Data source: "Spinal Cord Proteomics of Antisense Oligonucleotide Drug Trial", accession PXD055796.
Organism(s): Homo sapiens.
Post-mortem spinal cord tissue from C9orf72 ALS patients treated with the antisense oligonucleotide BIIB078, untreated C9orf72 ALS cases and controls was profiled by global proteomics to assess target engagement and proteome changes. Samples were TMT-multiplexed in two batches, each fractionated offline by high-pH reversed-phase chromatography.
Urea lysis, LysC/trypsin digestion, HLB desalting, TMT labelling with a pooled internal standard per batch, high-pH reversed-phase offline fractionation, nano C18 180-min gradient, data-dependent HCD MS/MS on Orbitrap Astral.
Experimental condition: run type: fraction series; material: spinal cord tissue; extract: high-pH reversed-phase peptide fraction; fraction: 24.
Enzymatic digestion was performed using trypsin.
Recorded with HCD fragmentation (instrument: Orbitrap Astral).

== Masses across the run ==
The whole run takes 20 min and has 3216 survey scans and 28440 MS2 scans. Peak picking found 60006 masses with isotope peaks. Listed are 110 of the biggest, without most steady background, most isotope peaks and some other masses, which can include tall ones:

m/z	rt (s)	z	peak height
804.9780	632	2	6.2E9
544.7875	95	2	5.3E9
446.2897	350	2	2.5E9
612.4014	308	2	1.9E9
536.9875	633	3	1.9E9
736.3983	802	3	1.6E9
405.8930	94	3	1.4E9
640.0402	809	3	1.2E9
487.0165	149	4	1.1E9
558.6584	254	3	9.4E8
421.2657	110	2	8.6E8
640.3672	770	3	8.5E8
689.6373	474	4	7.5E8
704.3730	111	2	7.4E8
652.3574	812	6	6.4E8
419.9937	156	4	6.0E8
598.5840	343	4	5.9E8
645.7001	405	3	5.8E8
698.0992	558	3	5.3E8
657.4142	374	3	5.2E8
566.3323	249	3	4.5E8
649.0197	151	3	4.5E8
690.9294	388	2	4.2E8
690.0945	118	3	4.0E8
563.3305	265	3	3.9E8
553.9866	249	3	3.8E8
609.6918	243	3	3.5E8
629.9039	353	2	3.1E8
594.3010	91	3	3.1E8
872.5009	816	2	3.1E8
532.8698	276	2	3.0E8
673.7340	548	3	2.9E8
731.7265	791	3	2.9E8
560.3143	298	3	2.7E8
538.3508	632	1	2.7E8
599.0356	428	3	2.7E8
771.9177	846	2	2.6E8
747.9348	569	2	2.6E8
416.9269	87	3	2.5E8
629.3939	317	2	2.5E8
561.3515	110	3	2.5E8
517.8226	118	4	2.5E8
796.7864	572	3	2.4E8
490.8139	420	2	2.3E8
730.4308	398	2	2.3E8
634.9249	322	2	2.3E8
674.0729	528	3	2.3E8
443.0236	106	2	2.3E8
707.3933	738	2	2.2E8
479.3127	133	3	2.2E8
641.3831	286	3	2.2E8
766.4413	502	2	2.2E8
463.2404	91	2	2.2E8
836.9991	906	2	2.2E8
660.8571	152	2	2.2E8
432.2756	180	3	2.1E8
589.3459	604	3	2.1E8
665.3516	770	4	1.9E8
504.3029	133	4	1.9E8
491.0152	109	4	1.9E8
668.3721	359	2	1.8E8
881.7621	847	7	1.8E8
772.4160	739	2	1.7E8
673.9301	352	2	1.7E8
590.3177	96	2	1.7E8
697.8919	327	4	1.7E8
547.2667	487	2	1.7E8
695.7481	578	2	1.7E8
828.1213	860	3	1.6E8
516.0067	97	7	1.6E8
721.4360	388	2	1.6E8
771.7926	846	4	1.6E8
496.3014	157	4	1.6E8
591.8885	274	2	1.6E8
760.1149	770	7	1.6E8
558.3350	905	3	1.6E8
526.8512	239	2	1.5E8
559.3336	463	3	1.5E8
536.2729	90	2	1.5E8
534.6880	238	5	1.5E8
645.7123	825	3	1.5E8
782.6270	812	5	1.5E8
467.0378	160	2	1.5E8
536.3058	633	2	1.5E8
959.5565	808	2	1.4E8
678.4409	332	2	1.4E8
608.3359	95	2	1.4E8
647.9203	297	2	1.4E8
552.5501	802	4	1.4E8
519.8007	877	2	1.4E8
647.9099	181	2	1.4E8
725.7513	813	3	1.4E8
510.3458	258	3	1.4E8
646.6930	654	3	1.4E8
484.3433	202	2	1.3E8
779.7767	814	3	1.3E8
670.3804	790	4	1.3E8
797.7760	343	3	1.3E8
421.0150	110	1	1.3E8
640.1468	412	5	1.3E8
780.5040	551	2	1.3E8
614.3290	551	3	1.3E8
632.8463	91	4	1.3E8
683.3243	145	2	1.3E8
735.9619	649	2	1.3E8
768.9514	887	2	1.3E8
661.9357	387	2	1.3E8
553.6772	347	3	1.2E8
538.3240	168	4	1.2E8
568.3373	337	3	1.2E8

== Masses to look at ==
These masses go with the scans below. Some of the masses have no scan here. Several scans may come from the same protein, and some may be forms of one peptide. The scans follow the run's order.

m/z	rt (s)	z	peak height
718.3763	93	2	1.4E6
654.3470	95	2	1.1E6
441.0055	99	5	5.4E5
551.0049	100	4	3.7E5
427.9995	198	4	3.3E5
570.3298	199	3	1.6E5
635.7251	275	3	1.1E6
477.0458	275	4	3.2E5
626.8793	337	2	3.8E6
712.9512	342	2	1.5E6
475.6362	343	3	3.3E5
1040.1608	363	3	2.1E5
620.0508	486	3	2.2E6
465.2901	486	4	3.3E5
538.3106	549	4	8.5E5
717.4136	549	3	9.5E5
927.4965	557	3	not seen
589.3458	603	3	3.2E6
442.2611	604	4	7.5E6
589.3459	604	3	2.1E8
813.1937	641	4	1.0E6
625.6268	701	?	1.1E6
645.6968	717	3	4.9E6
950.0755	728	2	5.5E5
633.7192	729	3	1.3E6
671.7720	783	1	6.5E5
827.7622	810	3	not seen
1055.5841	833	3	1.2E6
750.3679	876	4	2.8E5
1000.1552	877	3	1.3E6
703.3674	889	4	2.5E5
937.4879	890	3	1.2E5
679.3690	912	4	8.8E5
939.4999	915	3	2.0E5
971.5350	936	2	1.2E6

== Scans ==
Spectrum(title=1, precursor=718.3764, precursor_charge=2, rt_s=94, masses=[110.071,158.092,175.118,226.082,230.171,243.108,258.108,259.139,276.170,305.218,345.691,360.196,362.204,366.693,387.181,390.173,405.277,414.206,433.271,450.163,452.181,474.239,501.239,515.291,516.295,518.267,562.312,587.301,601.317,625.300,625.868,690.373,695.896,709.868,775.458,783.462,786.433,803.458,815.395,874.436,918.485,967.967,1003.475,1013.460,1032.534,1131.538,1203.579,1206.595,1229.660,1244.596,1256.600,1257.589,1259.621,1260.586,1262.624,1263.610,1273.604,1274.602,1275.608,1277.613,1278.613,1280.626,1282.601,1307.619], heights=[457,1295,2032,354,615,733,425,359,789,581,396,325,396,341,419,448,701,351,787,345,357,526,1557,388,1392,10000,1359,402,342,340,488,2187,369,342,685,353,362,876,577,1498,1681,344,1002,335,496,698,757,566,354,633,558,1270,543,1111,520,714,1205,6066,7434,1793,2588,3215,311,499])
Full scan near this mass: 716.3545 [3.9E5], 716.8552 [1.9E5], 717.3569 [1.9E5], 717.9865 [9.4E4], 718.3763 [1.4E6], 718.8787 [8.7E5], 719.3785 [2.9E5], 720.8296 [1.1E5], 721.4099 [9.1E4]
Annotation:
ion	m/z
y1-NH3	158.092
y1	175.118
y2-NH3	259.139
y2	276.170
a1	405.277
b1	433.271
y4-NH3	501.239
y4	518.267
b2	562.312
b3	690.373
precursor-NH3^2	709.868
a4	775.458
b4-NH3	786.433
b4	803.458
y7	874.436
b5	918.485
y8	1003.475
b6	1032.534
b8-NH3	1244.596
Peptide: [+304.2071]-QEQIDNQTR (confidence 99%)
Source protein: Spectrin alpha chain, non-erythrocytic 1 (SPTAN1, Q13813)

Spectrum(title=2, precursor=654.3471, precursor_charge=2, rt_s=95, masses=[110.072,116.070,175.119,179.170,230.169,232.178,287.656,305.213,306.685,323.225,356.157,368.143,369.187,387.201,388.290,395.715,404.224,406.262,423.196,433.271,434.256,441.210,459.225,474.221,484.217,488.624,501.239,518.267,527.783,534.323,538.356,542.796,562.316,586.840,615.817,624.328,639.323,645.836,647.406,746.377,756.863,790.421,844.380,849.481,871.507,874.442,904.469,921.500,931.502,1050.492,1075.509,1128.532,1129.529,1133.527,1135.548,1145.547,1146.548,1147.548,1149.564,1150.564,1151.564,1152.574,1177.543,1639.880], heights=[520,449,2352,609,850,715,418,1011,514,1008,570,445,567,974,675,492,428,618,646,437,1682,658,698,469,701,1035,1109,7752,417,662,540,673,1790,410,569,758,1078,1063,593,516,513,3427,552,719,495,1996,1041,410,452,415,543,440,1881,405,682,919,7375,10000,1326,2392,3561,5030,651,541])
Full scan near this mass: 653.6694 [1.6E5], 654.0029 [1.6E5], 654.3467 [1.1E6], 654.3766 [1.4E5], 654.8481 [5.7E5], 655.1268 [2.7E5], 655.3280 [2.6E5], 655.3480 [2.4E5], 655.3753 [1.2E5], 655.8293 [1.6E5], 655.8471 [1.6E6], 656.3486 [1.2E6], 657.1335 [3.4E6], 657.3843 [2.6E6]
Relative to scan 1, the neutral mass is about 128.06 Da lighter. The two peak together, so the shorter may have broken off the longer in the ion source. Recurring here: that scan's y1, y4 and y7. Shifted by that mass: that scan's b2 to 434.256 (b1 here), b3 to 562.316 (b2 here), b5 to 790.421 (b4 here), b6 to 904.469 (b5 here).
Annotation:
ion	m/z
y1	175.119
whole tag	305.213
y3-NH3	387.201
y3	404.224
a1	406.262
b1	434.256
y4-NH3	501.239
y4	518.267
a2	534.323
b2	562.316
precursor-NH3^2	645.836
a3	647.406
y6	746.377
b4	790.421
y7	874.442
b5	904.469
Peptide: [+304.2071]-EQIDNQTR (confidence 95%)
Source protein: Spectrin alpha chain, non-erythrocytic 1 (SPTAN1, Q13813)

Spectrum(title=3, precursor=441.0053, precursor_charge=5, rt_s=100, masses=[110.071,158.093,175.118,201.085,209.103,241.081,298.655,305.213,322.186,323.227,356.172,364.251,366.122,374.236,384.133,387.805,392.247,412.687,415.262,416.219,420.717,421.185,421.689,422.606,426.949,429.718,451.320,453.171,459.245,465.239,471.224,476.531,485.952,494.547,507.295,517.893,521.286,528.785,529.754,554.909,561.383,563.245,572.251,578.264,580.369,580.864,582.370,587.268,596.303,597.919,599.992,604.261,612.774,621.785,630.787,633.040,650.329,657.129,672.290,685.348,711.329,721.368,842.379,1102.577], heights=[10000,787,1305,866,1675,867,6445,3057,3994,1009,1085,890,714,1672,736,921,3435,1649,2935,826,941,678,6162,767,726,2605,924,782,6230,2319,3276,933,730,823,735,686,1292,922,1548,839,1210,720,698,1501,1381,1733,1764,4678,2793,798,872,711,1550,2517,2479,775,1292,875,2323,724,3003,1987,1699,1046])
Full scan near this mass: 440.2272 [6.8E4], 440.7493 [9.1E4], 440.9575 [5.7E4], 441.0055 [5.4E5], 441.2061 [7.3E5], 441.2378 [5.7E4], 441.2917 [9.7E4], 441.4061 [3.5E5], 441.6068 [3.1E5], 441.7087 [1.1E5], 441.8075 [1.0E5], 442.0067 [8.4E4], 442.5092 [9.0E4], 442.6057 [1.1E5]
Annotation:
ion	m/z
imm H	110.071
y1-NH3	158.093
y1	175.118
internal-EA	201.085
internal-AH	209.103
y4^2	298.655
whole tag	305.213
y2	322.186
y5^2	356.172
a1	364.251
internal-MDH	384.133
b1	392.247
y6-H2O^2	412.687
b5-H2O^2	420.717
y6^2	421.689
b5^2	429.718
internal-HAED	453.171
y3	459.245
b6^2	465.239
y7^2	471.224
y13^3	517.893
b2	521.286
b7^2	529.754
y9-H2O^2	563.245
y9^2	572.251
b8-H2O^2	578.264
b8^2	587.268
y4	596.303
b9-H2O^2	621.785
b9^2	630.787
b3	650.329
y11^2	672.290
y5	711.329
b4	721.368
y6	842.379
Peptide: [+304.2071]-SEEAHAEDSVMDHHFR (confidence 99%)
Source protein: SERPINE1 mRNA-binding protein 1 (SERBP1, Q8NC51)

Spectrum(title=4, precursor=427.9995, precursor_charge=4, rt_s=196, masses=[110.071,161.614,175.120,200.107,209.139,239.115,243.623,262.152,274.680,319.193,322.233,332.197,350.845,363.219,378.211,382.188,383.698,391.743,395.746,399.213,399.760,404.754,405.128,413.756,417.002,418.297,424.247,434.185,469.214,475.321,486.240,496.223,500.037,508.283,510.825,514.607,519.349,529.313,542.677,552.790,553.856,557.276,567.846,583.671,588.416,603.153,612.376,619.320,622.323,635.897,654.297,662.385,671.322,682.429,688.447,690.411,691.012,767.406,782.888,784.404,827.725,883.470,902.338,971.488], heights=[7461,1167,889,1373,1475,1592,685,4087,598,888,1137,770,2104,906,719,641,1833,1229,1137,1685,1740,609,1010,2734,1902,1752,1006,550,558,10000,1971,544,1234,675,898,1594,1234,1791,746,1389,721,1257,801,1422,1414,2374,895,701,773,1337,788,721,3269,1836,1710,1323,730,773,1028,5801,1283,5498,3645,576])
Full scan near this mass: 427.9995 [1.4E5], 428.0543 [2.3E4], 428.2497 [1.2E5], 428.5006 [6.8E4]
Annotation:
ion	m/z
imm H	110.071
y1	175.120
y3^2	200.107
internal-TH	239.115
y4^2	243.623
y2	262.152
y3-NH3	382.188
y7-H2O^2	383.698
y3	399.213
b5-H2O^2	404.754
b5^2	413.756
b1	418.297
y4-NH3	469.214
b2	475.321
y4	486.240
b7-H2O^2	510.825
y10-NH3^2	552.790
y5	557.276
b8-H2O^2	567.846
b9^2	612.376
y6-NH3	654.297
y6	671.322
y7	784.404
y8	883.470
Peptide: [+304.2071]-LGITHVLNASHSR (confidence 99%)
Source protein: Dual specificity protein phosphatase 26 (DUSP26, Q9BV47)

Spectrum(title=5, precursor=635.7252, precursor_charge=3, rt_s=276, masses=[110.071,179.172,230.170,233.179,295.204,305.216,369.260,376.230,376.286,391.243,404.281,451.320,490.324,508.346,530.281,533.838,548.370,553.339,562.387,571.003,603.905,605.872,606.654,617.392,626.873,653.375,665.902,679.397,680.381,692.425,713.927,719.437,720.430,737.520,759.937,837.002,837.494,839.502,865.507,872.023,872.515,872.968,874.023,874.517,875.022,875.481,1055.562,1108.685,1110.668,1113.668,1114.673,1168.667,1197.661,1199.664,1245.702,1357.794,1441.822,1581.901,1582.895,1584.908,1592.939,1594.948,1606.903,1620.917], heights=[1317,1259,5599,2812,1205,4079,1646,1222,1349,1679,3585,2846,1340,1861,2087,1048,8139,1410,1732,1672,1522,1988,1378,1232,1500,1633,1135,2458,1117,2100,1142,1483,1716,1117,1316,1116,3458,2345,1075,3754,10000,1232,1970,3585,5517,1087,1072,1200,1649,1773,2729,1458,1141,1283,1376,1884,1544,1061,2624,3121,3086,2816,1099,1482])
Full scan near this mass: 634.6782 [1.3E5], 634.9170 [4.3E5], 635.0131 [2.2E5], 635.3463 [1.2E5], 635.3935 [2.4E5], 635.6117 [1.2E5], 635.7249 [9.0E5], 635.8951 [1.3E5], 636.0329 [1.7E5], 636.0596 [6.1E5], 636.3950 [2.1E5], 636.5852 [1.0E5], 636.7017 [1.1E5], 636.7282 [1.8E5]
Annotation:
ion	m/z
whole tag	305.216
b1^2	369.260
y1	451.320
b3^2	490.324
b4^2	533.838
y2	548.370
y3-H2O	617.392
b6-H2O^2	626.873
b7^2	679.397
y4	692.425
b1	737.520
y5	839.502
y7	1055.562
y8	1168.667
b7	1357.794
Peptide: [+304.2071]-K[+304.2071]IESFGSPK[+304.2071] (confidence 99%)
Source protein: E3 SUMO-protein ligase RanBP2 (RANBP2, P49792)

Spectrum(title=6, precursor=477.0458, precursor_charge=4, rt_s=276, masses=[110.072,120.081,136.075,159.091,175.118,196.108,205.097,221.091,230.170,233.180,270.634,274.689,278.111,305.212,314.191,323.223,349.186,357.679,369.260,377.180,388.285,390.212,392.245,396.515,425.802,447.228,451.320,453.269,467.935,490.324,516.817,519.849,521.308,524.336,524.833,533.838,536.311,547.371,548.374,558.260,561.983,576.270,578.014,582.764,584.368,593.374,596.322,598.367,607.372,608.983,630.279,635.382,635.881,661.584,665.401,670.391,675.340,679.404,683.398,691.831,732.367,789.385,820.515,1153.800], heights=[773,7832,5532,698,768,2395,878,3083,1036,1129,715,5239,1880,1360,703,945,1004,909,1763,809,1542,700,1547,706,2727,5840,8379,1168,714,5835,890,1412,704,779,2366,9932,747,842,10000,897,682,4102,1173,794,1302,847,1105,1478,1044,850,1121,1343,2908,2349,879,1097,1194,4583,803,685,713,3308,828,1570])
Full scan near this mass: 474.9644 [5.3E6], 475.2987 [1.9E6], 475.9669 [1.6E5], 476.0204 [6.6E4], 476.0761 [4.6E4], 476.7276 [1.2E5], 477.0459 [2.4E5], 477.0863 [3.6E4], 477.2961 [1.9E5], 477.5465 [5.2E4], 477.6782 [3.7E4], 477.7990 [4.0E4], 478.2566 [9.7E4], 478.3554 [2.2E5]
The same neutral mass as scan 5, at another charge and at about the same time. Shared peaks include scan 5's b1^2, b3^2, b4^2, b7^2, y1 and y2.
Annotation:
ion	m/z
imm F	120.081
internal-FG	205.097
y2^2	274.689
whole tag	305.212
b1^2	369.260
b2^2	425.802
y1	451.320
b3^2	490.324
b4-H2O^2	524.833
b4^2	533.838
y2	548.374
b5-H2O^2	598.367
b5^2	607.372
b6^2	635.881
b7-H2O^2	670.391
b7^2	679.404
Peptide: [+304.2071]-K[+304.2071]IESFGSPK[+304.2071] (confidence 99%)
Source protein: E3 SUMO-protein ligase RanBP2 (RANBP2, P49792)

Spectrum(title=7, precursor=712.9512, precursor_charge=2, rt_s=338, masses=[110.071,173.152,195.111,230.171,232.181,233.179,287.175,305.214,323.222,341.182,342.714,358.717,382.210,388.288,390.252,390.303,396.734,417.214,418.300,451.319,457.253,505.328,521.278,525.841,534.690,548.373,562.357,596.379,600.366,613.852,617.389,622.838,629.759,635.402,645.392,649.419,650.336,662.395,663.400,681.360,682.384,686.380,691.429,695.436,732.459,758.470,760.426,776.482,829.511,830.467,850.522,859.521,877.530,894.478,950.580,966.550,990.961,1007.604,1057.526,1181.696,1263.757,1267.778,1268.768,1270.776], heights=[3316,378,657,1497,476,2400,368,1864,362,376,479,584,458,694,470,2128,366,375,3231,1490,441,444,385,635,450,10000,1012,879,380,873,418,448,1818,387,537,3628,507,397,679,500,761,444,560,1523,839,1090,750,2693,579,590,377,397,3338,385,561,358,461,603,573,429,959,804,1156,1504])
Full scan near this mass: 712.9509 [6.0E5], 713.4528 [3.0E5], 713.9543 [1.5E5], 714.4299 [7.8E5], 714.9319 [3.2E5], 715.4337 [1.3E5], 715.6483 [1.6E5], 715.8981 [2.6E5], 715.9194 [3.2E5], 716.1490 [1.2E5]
Annotation:
ion	m/z
whole tag	305.214
a1	390.303
b1	418.300
y1	451.319
y2	548.373
b3	562.357
a4	635.402
b4-H2O	645.392
y3	649.419
b4	663.400
b5-H2O	758.470
b5	776.482
b6-H2O	859.521
b6	877.530
y6	950.580
y7	1007.604
Peptide: [+304.2071]-LGSTLTPK[+304.2071] (confidence 99%)
Source protein: Transforming acidic coiled-coil-containing protein 1 (TACC1, O75410)

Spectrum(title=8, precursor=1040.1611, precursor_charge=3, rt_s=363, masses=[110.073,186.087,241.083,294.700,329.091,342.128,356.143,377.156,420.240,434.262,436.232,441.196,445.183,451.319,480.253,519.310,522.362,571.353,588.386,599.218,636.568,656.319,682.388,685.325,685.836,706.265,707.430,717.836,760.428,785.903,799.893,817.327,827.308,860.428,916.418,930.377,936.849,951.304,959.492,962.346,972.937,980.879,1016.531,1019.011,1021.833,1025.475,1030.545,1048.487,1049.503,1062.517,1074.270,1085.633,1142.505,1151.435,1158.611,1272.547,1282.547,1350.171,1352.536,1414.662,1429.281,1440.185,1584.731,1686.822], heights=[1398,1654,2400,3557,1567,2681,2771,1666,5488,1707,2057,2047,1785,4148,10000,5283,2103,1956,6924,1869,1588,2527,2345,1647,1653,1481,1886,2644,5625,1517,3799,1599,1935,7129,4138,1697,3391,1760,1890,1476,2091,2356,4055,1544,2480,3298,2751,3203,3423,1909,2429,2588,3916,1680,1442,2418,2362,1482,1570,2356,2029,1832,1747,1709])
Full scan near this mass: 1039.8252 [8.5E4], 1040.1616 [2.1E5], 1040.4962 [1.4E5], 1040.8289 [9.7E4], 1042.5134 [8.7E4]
Annotation:
ion	m/z
imm H	110.073
internal-PED	342.128
b1	420.240
y5-H2O^2	436.232
internal-VPED	441.196
y1	451.319
b2	519.310
y2-NH3	571.353
y2	588.386
y8^2	656.319
y4	760.428
b5	860.428
b6	959.492
b7	1030.545
y6	1049.503
b8	1158.611
y11	1584.731
Peptide: [+304.2071]-DVPEDVAQEM[+15.9949]VESGYVC[+57.0215]EGDHK[+304.2071] as its M+1 isotope (confidence 99%)
Source protein: Serine/threonine-protein kinase WNK1 (WNK1, Q9H4A3)

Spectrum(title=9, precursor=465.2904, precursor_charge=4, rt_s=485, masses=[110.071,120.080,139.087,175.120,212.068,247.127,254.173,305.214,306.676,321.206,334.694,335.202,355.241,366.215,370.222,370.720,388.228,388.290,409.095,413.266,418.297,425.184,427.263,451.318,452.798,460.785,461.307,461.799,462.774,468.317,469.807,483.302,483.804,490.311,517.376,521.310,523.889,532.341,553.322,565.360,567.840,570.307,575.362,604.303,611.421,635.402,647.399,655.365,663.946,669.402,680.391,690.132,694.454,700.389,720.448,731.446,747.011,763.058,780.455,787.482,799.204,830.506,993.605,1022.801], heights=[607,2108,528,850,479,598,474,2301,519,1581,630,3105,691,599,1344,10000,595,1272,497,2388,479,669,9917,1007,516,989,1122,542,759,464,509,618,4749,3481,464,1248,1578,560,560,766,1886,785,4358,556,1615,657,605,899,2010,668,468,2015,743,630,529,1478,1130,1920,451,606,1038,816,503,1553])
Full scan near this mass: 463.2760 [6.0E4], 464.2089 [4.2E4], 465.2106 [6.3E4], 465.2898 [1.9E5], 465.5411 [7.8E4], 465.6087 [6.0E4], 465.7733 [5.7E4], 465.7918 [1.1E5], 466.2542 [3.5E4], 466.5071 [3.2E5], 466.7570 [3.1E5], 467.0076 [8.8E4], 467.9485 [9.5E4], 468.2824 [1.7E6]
Annotation:
ion	m/z
imm H	110.071
whole tag	305.214
b3^2	335.202
b4^2	370.720
b5^2	427.263
y1	451.318
precursor-H2O^4	460.785
b6^2	483.804
b2	532.341
y2	565.360
b9^2	647.399
b3	669.402
y3	680.391
y10^2	720.448
Peptide: [+304.2071]-NLHALILVN[+0.9840]NK[+304.2071] (confidence 95%)
Source protein: Decorin (DCN, P07585)

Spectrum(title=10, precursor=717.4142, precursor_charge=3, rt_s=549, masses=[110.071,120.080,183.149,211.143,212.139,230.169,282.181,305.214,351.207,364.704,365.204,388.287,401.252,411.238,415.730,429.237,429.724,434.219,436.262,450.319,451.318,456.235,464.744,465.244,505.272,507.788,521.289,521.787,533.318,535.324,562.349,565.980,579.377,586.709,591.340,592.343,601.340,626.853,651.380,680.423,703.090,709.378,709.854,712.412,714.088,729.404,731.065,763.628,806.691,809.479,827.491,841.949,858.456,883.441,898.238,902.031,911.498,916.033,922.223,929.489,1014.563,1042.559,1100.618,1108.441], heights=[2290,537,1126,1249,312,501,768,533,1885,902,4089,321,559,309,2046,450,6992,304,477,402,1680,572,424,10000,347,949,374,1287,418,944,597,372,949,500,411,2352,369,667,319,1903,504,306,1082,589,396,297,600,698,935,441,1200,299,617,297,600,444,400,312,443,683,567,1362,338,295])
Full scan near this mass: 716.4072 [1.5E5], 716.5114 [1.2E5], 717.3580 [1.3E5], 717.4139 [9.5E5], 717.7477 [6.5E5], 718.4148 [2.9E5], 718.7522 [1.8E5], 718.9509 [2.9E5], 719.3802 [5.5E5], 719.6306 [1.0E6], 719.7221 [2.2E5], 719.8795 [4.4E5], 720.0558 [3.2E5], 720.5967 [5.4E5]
Annotation:
ion	m/z
imm H	110.071
imm F	120.080
internal-LP-CO	183.149
internal-LP	211.143
internal-ALP	282.181
whole tag	305.214
b4^2	365.204
b5^2	429.724
y1	451.318
b6-H2O^2	456.235
b6^2	465.244
b7^2	521.787
b2	535.324
y2-NH3	562.349
y2	579.377
b3	592.343
b9^2	626.853
y3	680.423
b4	729.404
y4-H2O	809.479
y4	827.491
b13-NH3^2	841.949
b5	858.456
b6	929.489
a7	1014.563
b7	1042.559
Peptide: [+304.2071]-MVGHEALPLAFTQK[+304.2071] (confidence 99%)
Source protein: Immunoglobulin heavy constant alpha 1 (IGHA1, P01876) (or a close relative)

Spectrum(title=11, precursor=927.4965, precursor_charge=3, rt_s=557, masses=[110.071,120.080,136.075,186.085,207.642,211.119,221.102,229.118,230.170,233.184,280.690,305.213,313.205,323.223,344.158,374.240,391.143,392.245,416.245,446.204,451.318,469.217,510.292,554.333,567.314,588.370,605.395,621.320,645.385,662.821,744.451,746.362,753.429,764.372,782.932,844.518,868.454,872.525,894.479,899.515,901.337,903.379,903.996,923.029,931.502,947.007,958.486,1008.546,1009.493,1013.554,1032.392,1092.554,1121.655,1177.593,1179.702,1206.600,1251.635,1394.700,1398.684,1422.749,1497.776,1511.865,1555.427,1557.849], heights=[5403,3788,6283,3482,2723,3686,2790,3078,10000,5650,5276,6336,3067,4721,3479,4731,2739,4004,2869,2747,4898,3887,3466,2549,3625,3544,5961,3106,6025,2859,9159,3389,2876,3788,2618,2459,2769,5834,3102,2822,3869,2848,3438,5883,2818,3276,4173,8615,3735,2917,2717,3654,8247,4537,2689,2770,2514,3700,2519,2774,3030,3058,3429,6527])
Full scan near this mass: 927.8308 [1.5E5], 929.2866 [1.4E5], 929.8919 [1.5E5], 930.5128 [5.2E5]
Annotation:
ion	m/z
imm H	110.071
imm F	120.080
whole tag	305.213
b1	392.245
y1	451.318
internal-PILNE	567.314
b3	588.370
b4	645.385
y9-H2O^2	662.821
b5	744.451
a6	844.518
b6	872.525
b14-NH3^2	903.996
b12-H2O	1557.849
Peptide: [+304.2071]-SPVGVQPILNEHTFC[+57.0215]AGMSK[+304.2071] (confidence 90%)
Source protein: Haptoglobin (HP, P00738)

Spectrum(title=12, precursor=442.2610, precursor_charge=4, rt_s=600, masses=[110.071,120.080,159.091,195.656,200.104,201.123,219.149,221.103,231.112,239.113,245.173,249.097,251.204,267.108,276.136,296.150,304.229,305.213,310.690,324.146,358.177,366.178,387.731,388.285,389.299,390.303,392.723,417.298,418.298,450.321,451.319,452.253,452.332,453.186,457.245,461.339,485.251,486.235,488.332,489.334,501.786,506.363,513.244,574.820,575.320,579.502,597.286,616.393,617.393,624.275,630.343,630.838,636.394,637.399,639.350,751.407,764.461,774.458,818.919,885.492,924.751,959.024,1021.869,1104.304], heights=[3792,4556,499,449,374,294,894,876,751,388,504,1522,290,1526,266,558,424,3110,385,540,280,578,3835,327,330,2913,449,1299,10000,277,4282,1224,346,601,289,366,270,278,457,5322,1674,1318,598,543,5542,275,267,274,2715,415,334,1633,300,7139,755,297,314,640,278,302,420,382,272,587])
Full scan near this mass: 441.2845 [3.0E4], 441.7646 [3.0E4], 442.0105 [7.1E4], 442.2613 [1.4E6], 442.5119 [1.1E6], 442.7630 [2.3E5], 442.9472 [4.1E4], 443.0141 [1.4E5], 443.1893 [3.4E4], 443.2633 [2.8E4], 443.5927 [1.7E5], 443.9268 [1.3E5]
Annotation:
ion	m/z
imm H	110.071
imm F	120.080
imm W	159.091
internal-AQ	200.104
internal-EH-CO	239.113
internal-EH-H2O	249.097
internal-EH	267.108
internal-QF	276.136
internal-HW-CO	296.150
whole tag	305.213
y2-NH3^2	310.690
internal-HW	324.146
internal-VEH	366.178
y3^2	387.731
a1	390.303
b1	418.298
y1	451.319
y4^2	452.253
internal-EHW	453.186
a2	461.339
b2	489.334
y5^2	501.786
internal-FVEH	513.244
y6^2	575.320
b3	617.393
y7-H2O^2	630.343
y7-NH3^2	630.838
y2	637.399
y7^2	639.350
b4	764.461
y3	774.458
y4-H2O	885.492
Peptide: [+304.2071]-LAQFVEHWK[+304.2071] (confidence 99%)
Source protein: Spectrin alpha chain, non-erythrocytic 1 (SPTAN1, Q13813)

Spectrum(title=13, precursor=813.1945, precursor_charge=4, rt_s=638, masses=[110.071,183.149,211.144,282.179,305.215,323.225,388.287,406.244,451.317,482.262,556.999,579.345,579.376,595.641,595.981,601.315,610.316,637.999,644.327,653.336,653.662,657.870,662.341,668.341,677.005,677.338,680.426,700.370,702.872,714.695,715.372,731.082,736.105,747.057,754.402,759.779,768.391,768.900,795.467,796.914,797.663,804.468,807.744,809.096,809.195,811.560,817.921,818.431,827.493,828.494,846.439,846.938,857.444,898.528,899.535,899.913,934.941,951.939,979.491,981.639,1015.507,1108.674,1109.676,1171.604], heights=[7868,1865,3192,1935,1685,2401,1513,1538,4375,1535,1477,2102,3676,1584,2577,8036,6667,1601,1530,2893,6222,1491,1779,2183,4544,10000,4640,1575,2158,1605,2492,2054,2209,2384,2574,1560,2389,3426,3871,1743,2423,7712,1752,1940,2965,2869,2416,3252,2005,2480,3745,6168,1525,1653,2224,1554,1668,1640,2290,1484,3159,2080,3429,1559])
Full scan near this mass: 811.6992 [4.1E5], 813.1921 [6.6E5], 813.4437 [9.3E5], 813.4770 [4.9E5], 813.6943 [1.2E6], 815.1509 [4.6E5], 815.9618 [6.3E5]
Relative to scan 10, the neutral mass is about 1099.53 Da heavier. The peaks in common include scan 10's y1, y2, y3 and y4. Shifted by that mass, divided by the ion's charge: scan 10's b5^2 to 979.491 (b12^2 here).
Annotation:
ion	m/z
imm H	110.071
internal-ALP	282.179
whole tag	305.215
y1	451.317
b5^2	579.345
y2	579.376
b11^3	610.316
b12^3	653.336
b13^3	677.005
b13^3 isotope	677.338
y3	680.426
b7^2	702.872
b14^3	714.695
b15^3	747.057
b8^2	768.391
b8^2 isotope	768.900
b9^2	817.921
y4	827.493
b10^2	846.439
b10^2 isotope	846.938
b18^3	857.444
y5	898.528
b12^2	979.491
y7	1108.674
Peptide: [+304.2071]-K[+304.2071]GDTFSC[+57.0215]MVGHEALPLAFTQK[+304.2071] (confidence 99%)
Source protein: Immunoglobulin heavy constant alpha 1 (IGHA1, P01876)

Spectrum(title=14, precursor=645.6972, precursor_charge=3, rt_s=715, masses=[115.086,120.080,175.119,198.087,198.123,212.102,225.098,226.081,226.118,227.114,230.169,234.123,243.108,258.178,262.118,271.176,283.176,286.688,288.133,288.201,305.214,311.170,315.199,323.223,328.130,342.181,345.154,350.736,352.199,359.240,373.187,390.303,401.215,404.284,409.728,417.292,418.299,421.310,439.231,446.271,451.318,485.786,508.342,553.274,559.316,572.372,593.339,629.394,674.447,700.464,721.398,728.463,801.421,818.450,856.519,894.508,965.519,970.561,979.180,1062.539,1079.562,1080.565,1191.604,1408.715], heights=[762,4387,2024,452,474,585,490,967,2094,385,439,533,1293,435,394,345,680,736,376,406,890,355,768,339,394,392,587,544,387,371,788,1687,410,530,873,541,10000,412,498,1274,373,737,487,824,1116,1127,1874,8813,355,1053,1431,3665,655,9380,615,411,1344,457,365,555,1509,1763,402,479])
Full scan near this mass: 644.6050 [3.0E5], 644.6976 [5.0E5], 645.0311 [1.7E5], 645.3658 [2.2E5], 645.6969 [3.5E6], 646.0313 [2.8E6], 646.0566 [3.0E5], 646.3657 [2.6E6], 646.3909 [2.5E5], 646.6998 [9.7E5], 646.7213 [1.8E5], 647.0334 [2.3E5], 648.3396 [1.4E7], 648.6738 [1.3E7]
Annotation:
ion	m/z
imm F	120.080
y1	175.119
internal-PQ-CO	198.123
internal-PGG	212.102
internal-PQ	226.118
internal-NF-CO	234.123
internal-QN	243.108
internal-NF	262.118
y2-NH3	271.176
y2	288.201
whole tag	305.214
internal-PGGV	311.170
y6-H2O^2	352.199
y3	359.240
internal-FPQ	373.187
a1	390.303
y7-NH3^2	401.215
y7^2	409.728
b1	418.299
internal-PGGVQ	439.231
y4	446.271
internal-PGGVQN	553.274
b3	572.372
y5	593.339
b4	629.394
a5	700.464
y6	721.398
b5	728.463
y7-NH3	801.421
y7	818.450
b6	856.519
y8	965.519
b7	970.561
y9-NH3	1062.539
y9	1079.562
y9 isotope	1080.565
Peptide: [+304.2071]-LPGGVQNFPQFSALR (confidence 99%)
Source protein: E3 ubiquitin-protein ligase HUWE1 (HUWE1, Q7Z6Z7)

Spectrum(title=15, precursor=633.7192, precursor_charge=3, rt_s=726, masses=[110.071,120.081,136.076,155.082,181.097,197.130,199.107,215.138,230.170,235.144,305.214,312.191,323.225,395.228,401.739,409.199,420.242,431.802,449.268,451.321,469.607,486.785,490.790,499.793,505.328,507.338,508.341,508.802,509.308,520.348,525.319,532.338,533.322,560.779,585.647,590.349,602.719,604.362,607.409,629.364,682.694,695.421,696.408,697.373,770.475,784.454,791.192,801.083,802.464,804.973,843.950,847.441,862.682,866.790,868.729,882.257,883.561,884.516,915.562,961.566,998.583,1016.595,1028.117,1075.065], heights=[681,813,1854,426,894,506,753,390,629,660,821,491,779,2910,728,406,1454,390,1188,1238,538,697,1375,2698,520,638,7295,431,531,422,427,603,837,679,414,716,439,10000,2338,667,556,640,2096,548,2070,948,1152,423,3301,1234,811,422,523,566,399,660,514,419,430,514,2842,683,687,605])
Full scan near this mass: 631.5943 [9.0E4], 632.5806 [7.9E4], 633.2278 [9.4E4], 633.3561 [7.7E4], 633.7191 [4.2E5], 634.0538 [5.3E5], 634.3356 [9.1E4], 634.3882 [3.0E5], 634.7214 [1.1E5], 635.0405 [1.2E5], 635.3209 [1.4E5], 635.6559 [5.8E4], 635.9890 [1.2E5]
Annotation:
ion	m/z
imm Y	136.076
internal-PT-H2O	181.097
internal-TL-H2O	197.130
internal-PT	199.107
internal-TL	215.138
whole tag	305.214
internal-PTL	312.191
b1	420.242
y1	451.321
a2	505.328
y2	508.341
b2	533.322
b3	604.362
y3	607.409
y4	770.475
b5-H2O	784.454
b5	802.464
y5	883.561
b7-H2O	998.583
b7	1016.595
Peptide: [+304.2071]-DIAPTLTLYVGK[+304.2071] (confidence 99%)
Source protein: Haptoglobin (HP, P00738) (or a close relative)

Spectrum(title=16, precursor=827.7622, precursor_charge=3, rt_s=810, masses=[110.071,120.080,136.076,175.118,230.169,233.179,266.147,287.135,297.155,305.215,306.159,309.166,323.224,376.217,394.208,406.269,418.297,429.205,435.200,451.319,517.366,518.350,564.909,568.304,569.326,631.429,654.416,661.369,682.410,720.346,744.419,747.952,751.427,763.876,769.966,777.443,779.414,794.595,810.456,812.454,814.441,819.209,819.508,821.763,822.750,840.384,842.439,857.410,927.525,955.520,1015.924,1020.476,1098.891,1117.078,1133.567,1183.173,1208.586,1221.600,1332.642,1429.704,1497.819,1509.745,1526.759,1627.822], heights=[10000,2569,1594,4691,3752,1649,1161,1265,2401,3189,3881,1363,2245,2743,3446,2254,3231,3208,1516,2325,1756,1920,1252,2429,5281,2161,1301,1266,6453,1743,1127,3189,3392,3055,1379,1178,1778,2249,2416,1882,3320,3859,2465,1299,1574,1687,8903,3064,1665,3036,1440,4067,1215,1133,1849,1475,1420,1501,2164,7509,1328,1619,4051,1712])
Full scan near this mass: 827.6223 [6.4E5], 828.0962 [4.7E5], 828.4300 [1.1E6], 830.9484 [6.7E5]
Annotation:
ion	m/z
imm H	110.071
imm Y	136.076
y1	175.118
internal-PPA	266.147
internal-PAQ	297.155
whole tag	305.215
y2	306.159
internal-PPAQ	394.208
b1	406.269
y6^2	429.205
y3	435.200
b2	569.326
a3	654.416
b3	682.410
y5	720.346
y12^2	763.876
a4	814.441
precursor-H2O^3	821.763
y6-NH3	840.384
b4	842.439
y6	857.410
a5	927.525
b5	955.520
y7	1020.476
y8	1133.567
y10	1332.642
y11	1429.704
y12-NH3	1509.745
y12	1526.759
Peptide: [+304.2071]-TYIC[+57.0215]LPPAQLYHWVEMR (confidence 99%)
Source protein: Optic atrophy 3 protein (OPA3, Q9H6K4)

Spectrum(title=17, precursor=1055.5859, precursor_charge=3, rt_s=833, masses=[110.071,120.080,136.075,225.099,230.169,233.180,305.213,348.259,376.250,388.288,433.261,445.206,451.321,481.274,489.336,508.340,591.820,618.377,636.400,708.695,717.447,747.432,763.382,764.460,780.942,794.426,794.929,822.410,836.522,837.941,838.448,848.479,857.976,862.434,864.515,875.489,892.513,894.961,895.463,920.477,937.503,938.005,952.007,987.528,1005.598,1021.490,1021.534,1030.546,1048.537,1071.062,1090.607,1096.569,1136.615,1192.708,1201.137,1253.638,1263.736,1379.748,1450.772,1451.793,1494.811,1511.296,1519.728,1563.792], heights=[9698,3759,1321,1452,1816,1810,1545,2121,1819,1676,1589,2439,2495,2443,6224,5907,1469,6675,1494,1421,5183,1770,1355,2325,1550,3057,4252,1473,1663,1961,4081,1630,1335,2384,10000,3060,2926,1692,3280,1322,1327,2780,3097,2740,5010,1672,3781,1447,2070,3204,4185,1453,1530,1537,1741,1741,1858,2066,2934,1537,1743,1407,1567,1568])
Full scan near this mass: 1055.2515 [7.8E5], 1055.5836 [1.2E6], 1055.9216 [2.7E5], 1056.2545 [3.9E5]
Annotation: none made
Peptide: unknown

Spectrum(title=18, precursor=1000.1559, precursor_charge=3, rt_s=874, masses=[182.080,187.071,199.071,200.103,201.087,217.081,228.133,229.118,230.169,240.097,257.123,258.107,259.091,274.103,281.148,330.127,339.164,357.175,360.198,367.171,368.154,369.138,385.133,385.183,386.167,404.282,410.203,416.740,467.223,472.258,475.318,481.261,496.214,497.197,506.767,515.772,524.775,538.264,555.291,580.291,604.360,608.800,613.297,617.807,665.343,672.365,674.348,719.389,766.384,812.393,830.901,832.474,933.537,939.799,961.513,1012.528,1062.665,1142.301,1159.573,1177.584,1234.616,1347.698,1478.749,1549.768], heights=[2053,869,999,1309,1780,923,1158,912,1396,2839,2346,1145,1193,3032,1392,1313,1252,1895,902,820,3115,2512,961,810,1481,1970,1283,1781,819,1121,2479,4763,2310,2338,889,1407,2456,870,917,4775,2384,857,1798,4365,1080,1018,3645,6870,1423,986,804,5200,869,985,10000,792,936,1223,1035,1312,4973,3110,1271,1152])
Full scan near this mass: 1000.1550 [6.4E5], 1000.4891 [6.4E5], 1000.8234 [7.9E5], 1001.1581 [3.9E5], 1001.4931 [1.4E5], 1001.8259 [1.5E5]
Annotation:
ion	m/z
y1	182.080
internal-SEG	274.103
y2	281.148
internal-AEE	330.127
internal-EVQ-H2O	339.164
internal-EVQ	357.175
internal-QQE-H2O	368.154
internal-QQQ	385.183
internal-QQE	386.167
b1	404.282
b2	475.318
b3	604.360
b4	719.389
b5	832.474
b6	961.513
b8-H2O	1159.573
b8	1177.584
b9	1234.616
b10	1347.698
b11	1478.749
b12	1549.768
Peptide: [+304.2071]-VAEDLESEGLMAEEVQAVQQQEVY (confidence 99%)
Source protein: Spectrin alpha chain, non-erythrocytic 1 (SPTAN1, Q13813)

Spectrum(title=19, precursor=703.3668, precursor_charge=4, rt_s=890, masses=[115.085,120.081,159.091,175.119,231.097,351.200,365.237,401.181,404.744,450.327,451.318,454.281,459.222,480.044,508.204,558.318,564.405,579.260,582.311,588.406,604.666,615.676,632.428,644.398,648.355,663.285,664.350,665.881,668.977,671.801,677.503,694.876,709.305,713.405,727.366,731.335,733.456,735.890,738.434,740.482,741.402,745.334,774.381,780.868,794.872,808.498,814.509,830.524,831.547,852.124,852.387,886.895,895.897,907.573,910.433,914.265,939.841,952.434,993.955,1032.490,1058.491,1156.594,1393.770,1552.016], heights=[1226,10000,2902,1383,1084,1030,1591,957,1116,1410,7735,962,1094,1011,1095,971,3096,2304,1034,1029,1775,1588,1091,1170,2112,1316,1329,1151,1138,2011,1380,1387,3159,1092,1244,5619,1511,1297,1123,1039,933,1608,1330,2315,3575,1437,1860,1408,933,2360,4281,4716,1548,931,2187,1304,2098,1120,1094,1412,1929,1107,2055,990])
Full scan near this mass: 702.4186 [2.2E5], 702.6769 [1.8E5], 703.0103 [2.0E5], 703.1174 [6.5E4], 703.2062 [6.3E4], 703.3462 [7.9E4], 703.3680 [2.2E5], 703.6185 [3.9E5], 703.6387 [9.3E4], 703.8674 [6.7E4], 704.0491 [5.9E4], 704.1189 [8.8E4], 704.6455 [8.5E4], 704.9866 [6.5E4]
Annotation:
ion	m/z
imm F	120.081
y1	451.318
y2	564.405
b6^2	579.260
b8-NH3^2	663.285
b8^2	671.801
b9^2	745.334
b10^2	794.872
b11^2	852.387
b12-H2O^2	886.895
b12^2	895.897
y5	907.573
b13^2	952.434
b14-H2O^2	993.955
b15-H2O^2	1058.491
Peptide: [+304.2071]-MC[+57.0215]NFHYQGFVDSITELLK[+304.2071] (confidence 99%)
Source protein: Exocyst complex component 6B (EXOC6B, Q9Y2D4)

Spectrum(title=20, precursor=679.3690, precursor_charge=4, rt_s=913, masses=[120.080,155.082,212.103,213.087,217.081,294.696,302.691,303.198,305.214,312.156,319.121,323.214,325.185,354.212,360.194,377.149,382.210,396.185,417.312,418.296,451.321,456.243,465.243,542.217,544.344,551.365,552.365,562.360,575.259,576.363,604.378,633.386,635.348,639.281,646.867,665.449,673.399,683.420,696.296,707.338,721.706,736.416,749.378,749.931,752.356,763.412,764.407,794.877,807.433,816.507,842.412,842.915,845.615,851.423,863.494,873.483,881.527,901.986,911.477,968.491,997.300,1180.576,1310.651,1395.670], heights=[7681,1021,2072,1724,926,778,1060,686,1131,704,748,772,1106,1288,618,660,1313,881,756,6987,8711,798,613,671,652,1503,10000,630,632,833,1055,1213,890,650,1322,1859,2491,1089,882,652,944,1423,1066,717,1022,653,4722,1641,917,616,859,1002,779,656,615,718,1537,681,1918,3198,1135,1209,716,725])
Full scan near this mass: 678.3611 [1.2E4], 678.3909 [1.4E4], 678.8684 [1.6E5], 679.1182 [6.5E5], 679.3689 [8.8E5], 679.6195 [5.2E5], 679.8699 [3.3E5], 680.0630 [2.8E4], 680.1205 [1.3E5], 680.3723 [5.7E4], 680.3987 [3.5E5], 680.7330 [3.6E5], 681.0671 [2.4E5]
Annotation: none made
Peptide: no peptide assigned

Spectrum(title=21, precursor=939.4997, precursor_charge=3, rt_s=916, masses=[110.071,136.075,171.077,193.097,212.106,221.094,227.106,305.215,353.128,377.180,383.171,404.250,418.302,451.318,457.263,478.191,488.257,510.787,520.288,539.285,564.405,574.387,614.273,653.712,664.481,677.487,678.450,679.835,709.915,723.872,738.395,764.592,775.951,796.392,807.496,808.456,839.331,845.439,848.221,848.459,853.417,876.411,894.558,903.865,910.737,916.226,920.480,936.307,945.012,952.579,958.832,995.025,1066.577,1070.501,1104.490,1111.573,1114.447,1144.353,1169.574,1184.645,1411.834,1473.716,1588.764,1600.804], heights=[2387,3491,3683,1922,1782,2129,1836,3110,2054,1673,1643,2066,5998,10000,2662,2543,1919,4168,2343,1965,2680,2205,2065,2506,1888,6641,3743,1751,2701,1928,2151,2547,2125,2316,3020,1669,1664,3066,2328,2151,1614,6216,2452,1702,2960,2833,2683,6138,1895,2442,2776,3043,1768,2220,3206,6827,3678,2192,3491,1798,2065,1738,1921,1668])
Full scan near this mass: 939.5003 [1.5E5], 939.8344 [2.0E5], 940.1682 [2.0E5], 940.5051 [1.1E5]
Annotation:
ion	m/z
imm Y	136.075
whole tag	305.215
b1	418.302
y1	451.318
internal-YEAN	478.191
y2	564.405
y3	677.487
b3	678.450
b4	807.496
y6	952.579
b7	1111.573
b11	1588.764
Peptide: [+304.2071]-LIFESC[+57.0215]GYEANYLGSMLIK[+304.2071] (confidence 99%)
Source protein: Ankyrin repeat and SAM domain-containing protein 1A (ANKS1A, Q92625)

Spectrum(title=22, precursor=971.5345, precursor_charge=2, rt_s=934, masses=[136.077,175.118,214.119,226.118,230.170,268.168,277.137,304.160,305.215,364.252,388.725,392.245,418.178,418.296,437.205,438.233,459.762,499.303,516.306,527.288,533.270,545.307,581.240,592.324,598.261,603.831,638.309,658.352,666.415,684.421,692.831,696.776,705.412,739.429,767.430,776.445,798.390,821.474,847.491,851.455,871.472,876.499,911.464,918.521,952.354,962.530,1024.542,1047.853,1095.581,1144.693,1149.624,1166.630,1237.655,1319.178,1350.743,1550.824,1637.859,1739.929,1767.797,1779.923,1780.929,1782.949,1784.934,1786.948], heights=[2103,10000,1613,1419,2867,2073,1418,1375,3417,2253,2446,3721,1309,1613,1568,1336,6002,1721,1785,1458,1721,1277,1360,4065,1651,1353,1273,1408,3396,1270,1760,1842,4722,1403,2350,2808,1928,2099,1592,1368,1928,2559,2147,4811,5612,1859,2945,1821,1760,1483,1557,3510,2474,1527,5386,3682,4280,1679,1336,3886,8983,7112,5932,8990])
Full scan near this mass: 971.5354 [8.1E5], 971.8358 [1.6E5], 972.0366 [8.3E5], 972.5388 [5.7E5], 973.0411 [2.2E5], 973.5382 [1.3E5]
Annotation:
ion	m/z
imm Y	136.077
y1	175.118
internal-AAA	214.119
y2	304.160
whole tag	305.215
a1	364.252
b1	392.245
y3-NH3	418.178
y4-NH3	581.240
b3	592.324
y4	598.261
b4	705.412
b5	776.445
y6	798.390
b6	847.491
y7	911.464
b7	918.521
precursor-H2O^2	962.530
y8	1024.542
y9	1095.581
b9	1144.693
y10	1166.630
y11	1237.655
y12	1350.743
y14	1550.824
Peptide: [+304.2071]-SAELAAALLSIYMER (confidence 99%)
Source protein: Extended synaptotagmin-1 (ESYT1, Q9BSJ8)

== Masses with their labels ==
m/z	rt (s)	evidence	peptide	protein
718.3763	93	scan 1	[+304.2071]-QEQIDNQTR	SPTAN1
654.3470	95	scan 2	[+304.2071]-EQIDNQTR	SPTAN1
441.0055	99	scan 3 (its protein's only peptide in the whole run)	[+304.2071]-SEEAHAEDSVMDHHFR	SERBP1 (rests on one peptide)
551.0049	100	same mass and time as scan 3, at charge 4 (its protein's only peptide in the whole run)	[+304.2071]-SEEAHAEDSVMDHHFR	SERBP1 (rests on one peptide)
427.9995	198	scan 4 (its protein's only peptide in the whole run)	[+304.2071]-LGITHVLNASHSR	DUSP26 (rests on one peptide)
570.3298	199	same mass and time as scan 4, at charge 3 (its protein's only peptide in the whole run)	[+304.2071]-LGITHVLNASHSR	DUSP26 (rests on one peptide)
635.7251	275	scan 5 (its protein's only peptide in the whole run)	[+304.2071]-K[+304.2071]IESFGSPK[+304.2071]	RANBP2 (rests on one peptide)
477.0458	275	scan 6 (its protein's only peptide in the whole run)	[+304.2071]-K[+304.2071]IESFGSPK[+304.2071]	RANBP2 (rests on one peptide)
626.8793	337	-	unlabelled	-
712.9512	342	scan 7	[+304.2071]-LGSTLTPK[+304.2071]	TACC1
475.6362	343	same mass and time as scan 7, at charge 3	[+304.2071]-LGSTLTPK[+304.2071]	TACC1
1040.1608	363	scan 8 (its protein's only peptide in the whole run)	[+304.2071]-DVPEDVAQEM[+15.9949]VESGYVC[+57.0215]EGDHK[+304.2071] as its M+1 isotope	WNK1 (rests on one peptide)
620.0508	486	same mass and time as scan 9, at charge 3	[+304.2071]-NLHALILVN[+0.9840]NK[+304.2071]	DCN
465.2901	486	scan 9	[+304.2071]-NLHALILVN[+0.9840]NK[+304.2071]	DCN
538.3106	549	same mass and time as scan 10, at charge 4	[+304.2071]-MVGHEALPLAFTQK[+304.2071]	IGHA1 (or a close relative)
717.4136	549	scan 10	[+304.2071]-MVGHEALPLAFTQK[+304.2071]	IGHA1 (or a close relative)
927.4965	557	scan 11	[+304.2071]-SPVGVQPILNEHTFC[+57.0215]AGMSK[+304.2071]	HP
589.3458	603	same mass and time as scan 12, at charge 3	[+304.2071]-LAQFVEHWK[+304.2071]	SPTAN1
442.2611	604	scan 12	[+304.2071]-LAQFVEHWK[+304.2071]	SPTAN1
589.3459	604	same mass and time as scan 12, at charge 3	[+304.2071]-LAQFVEHWK[+304.2071]	SPTAN1
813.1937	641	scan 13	[+304.2071]-K[+304.2071]GDTFSC[+57.0215]MVGHEALPLAFTQK[+304.2071]	IGHA1
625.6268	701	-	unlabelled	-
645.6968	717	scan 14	[+304.2071]-LPGGVQNFPQFSALR	HUWE1
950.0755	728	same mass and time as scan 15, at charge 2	[+304.2071]-DIAPTLTLYVGK[+304.2071]	HP (or a close relative)
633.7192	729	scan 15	[+304.2071]-DIAPTLTLYVGK[+304.2071]	HP (or a close relative)
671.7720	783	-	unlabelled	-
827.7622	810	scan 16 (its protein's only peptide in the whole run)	[+304.2071]-TYIC[+57.0215]LPPAQLYHWVEMR	OPA3 (rests on one peptide)
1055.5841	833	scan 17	unlabelled	-
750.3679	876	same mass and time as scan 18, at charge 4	[+304.2071]-VAEDLESEGLMAEEVQAVQQQEVY	SPTAN1
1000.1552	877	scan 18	[+304.2071]-VAEDLESEGLMAEEVQAVQQQEVY	SPTAN1
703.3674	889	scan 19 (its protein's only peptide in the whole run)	[+304.2071]-MC[+57.0215]NFHYQGFVDSITELLK[+304.2071]	EXOC6B (rests on one peptide)
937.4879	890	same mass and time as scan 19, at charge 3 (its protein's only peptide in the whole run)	[+304.2071]-MC[+57.0215]NFHYQGFVDSITELLK[+304.2071]	EXOC6B (rests on one peptide)
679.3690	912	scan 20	unlabelled	-
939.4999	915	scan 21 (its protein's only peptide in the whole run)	[+304.2071]-LIFESC[+57.0215]GYEANYLGSMLIK[+304.2071]	ANKS1A (rests on one peptide)
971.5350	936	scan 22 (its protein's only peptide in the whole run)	[+304.2071]-SAELAAALLSIYMER	ESYT1 (rests on one peptide)

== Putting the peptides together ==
- Scans 1, 2, 12 and 18: 4 peptides of Spectrin alpha chain, non-erythrocytic 1 (SPTAN1, Q13813). These scans cover residues 1046-1054, 1153-1176 and 1845-1853 of its 2472 residues.
- Scans 10 and 13: 2 peptides of Immunoglobulin heavy constant alpha 1 (IGHA1, P01876). These scans cover residues 307-327 of its 398 residues. 1 of the peptides could also come from a close relative.
- Scans 11 and 15: 2 peptides of Haptoglobin (HP, P00738). These scans cover residues 216-227 and 326-345 of its 406 residues. 1 of the peptides could also come from a close relative.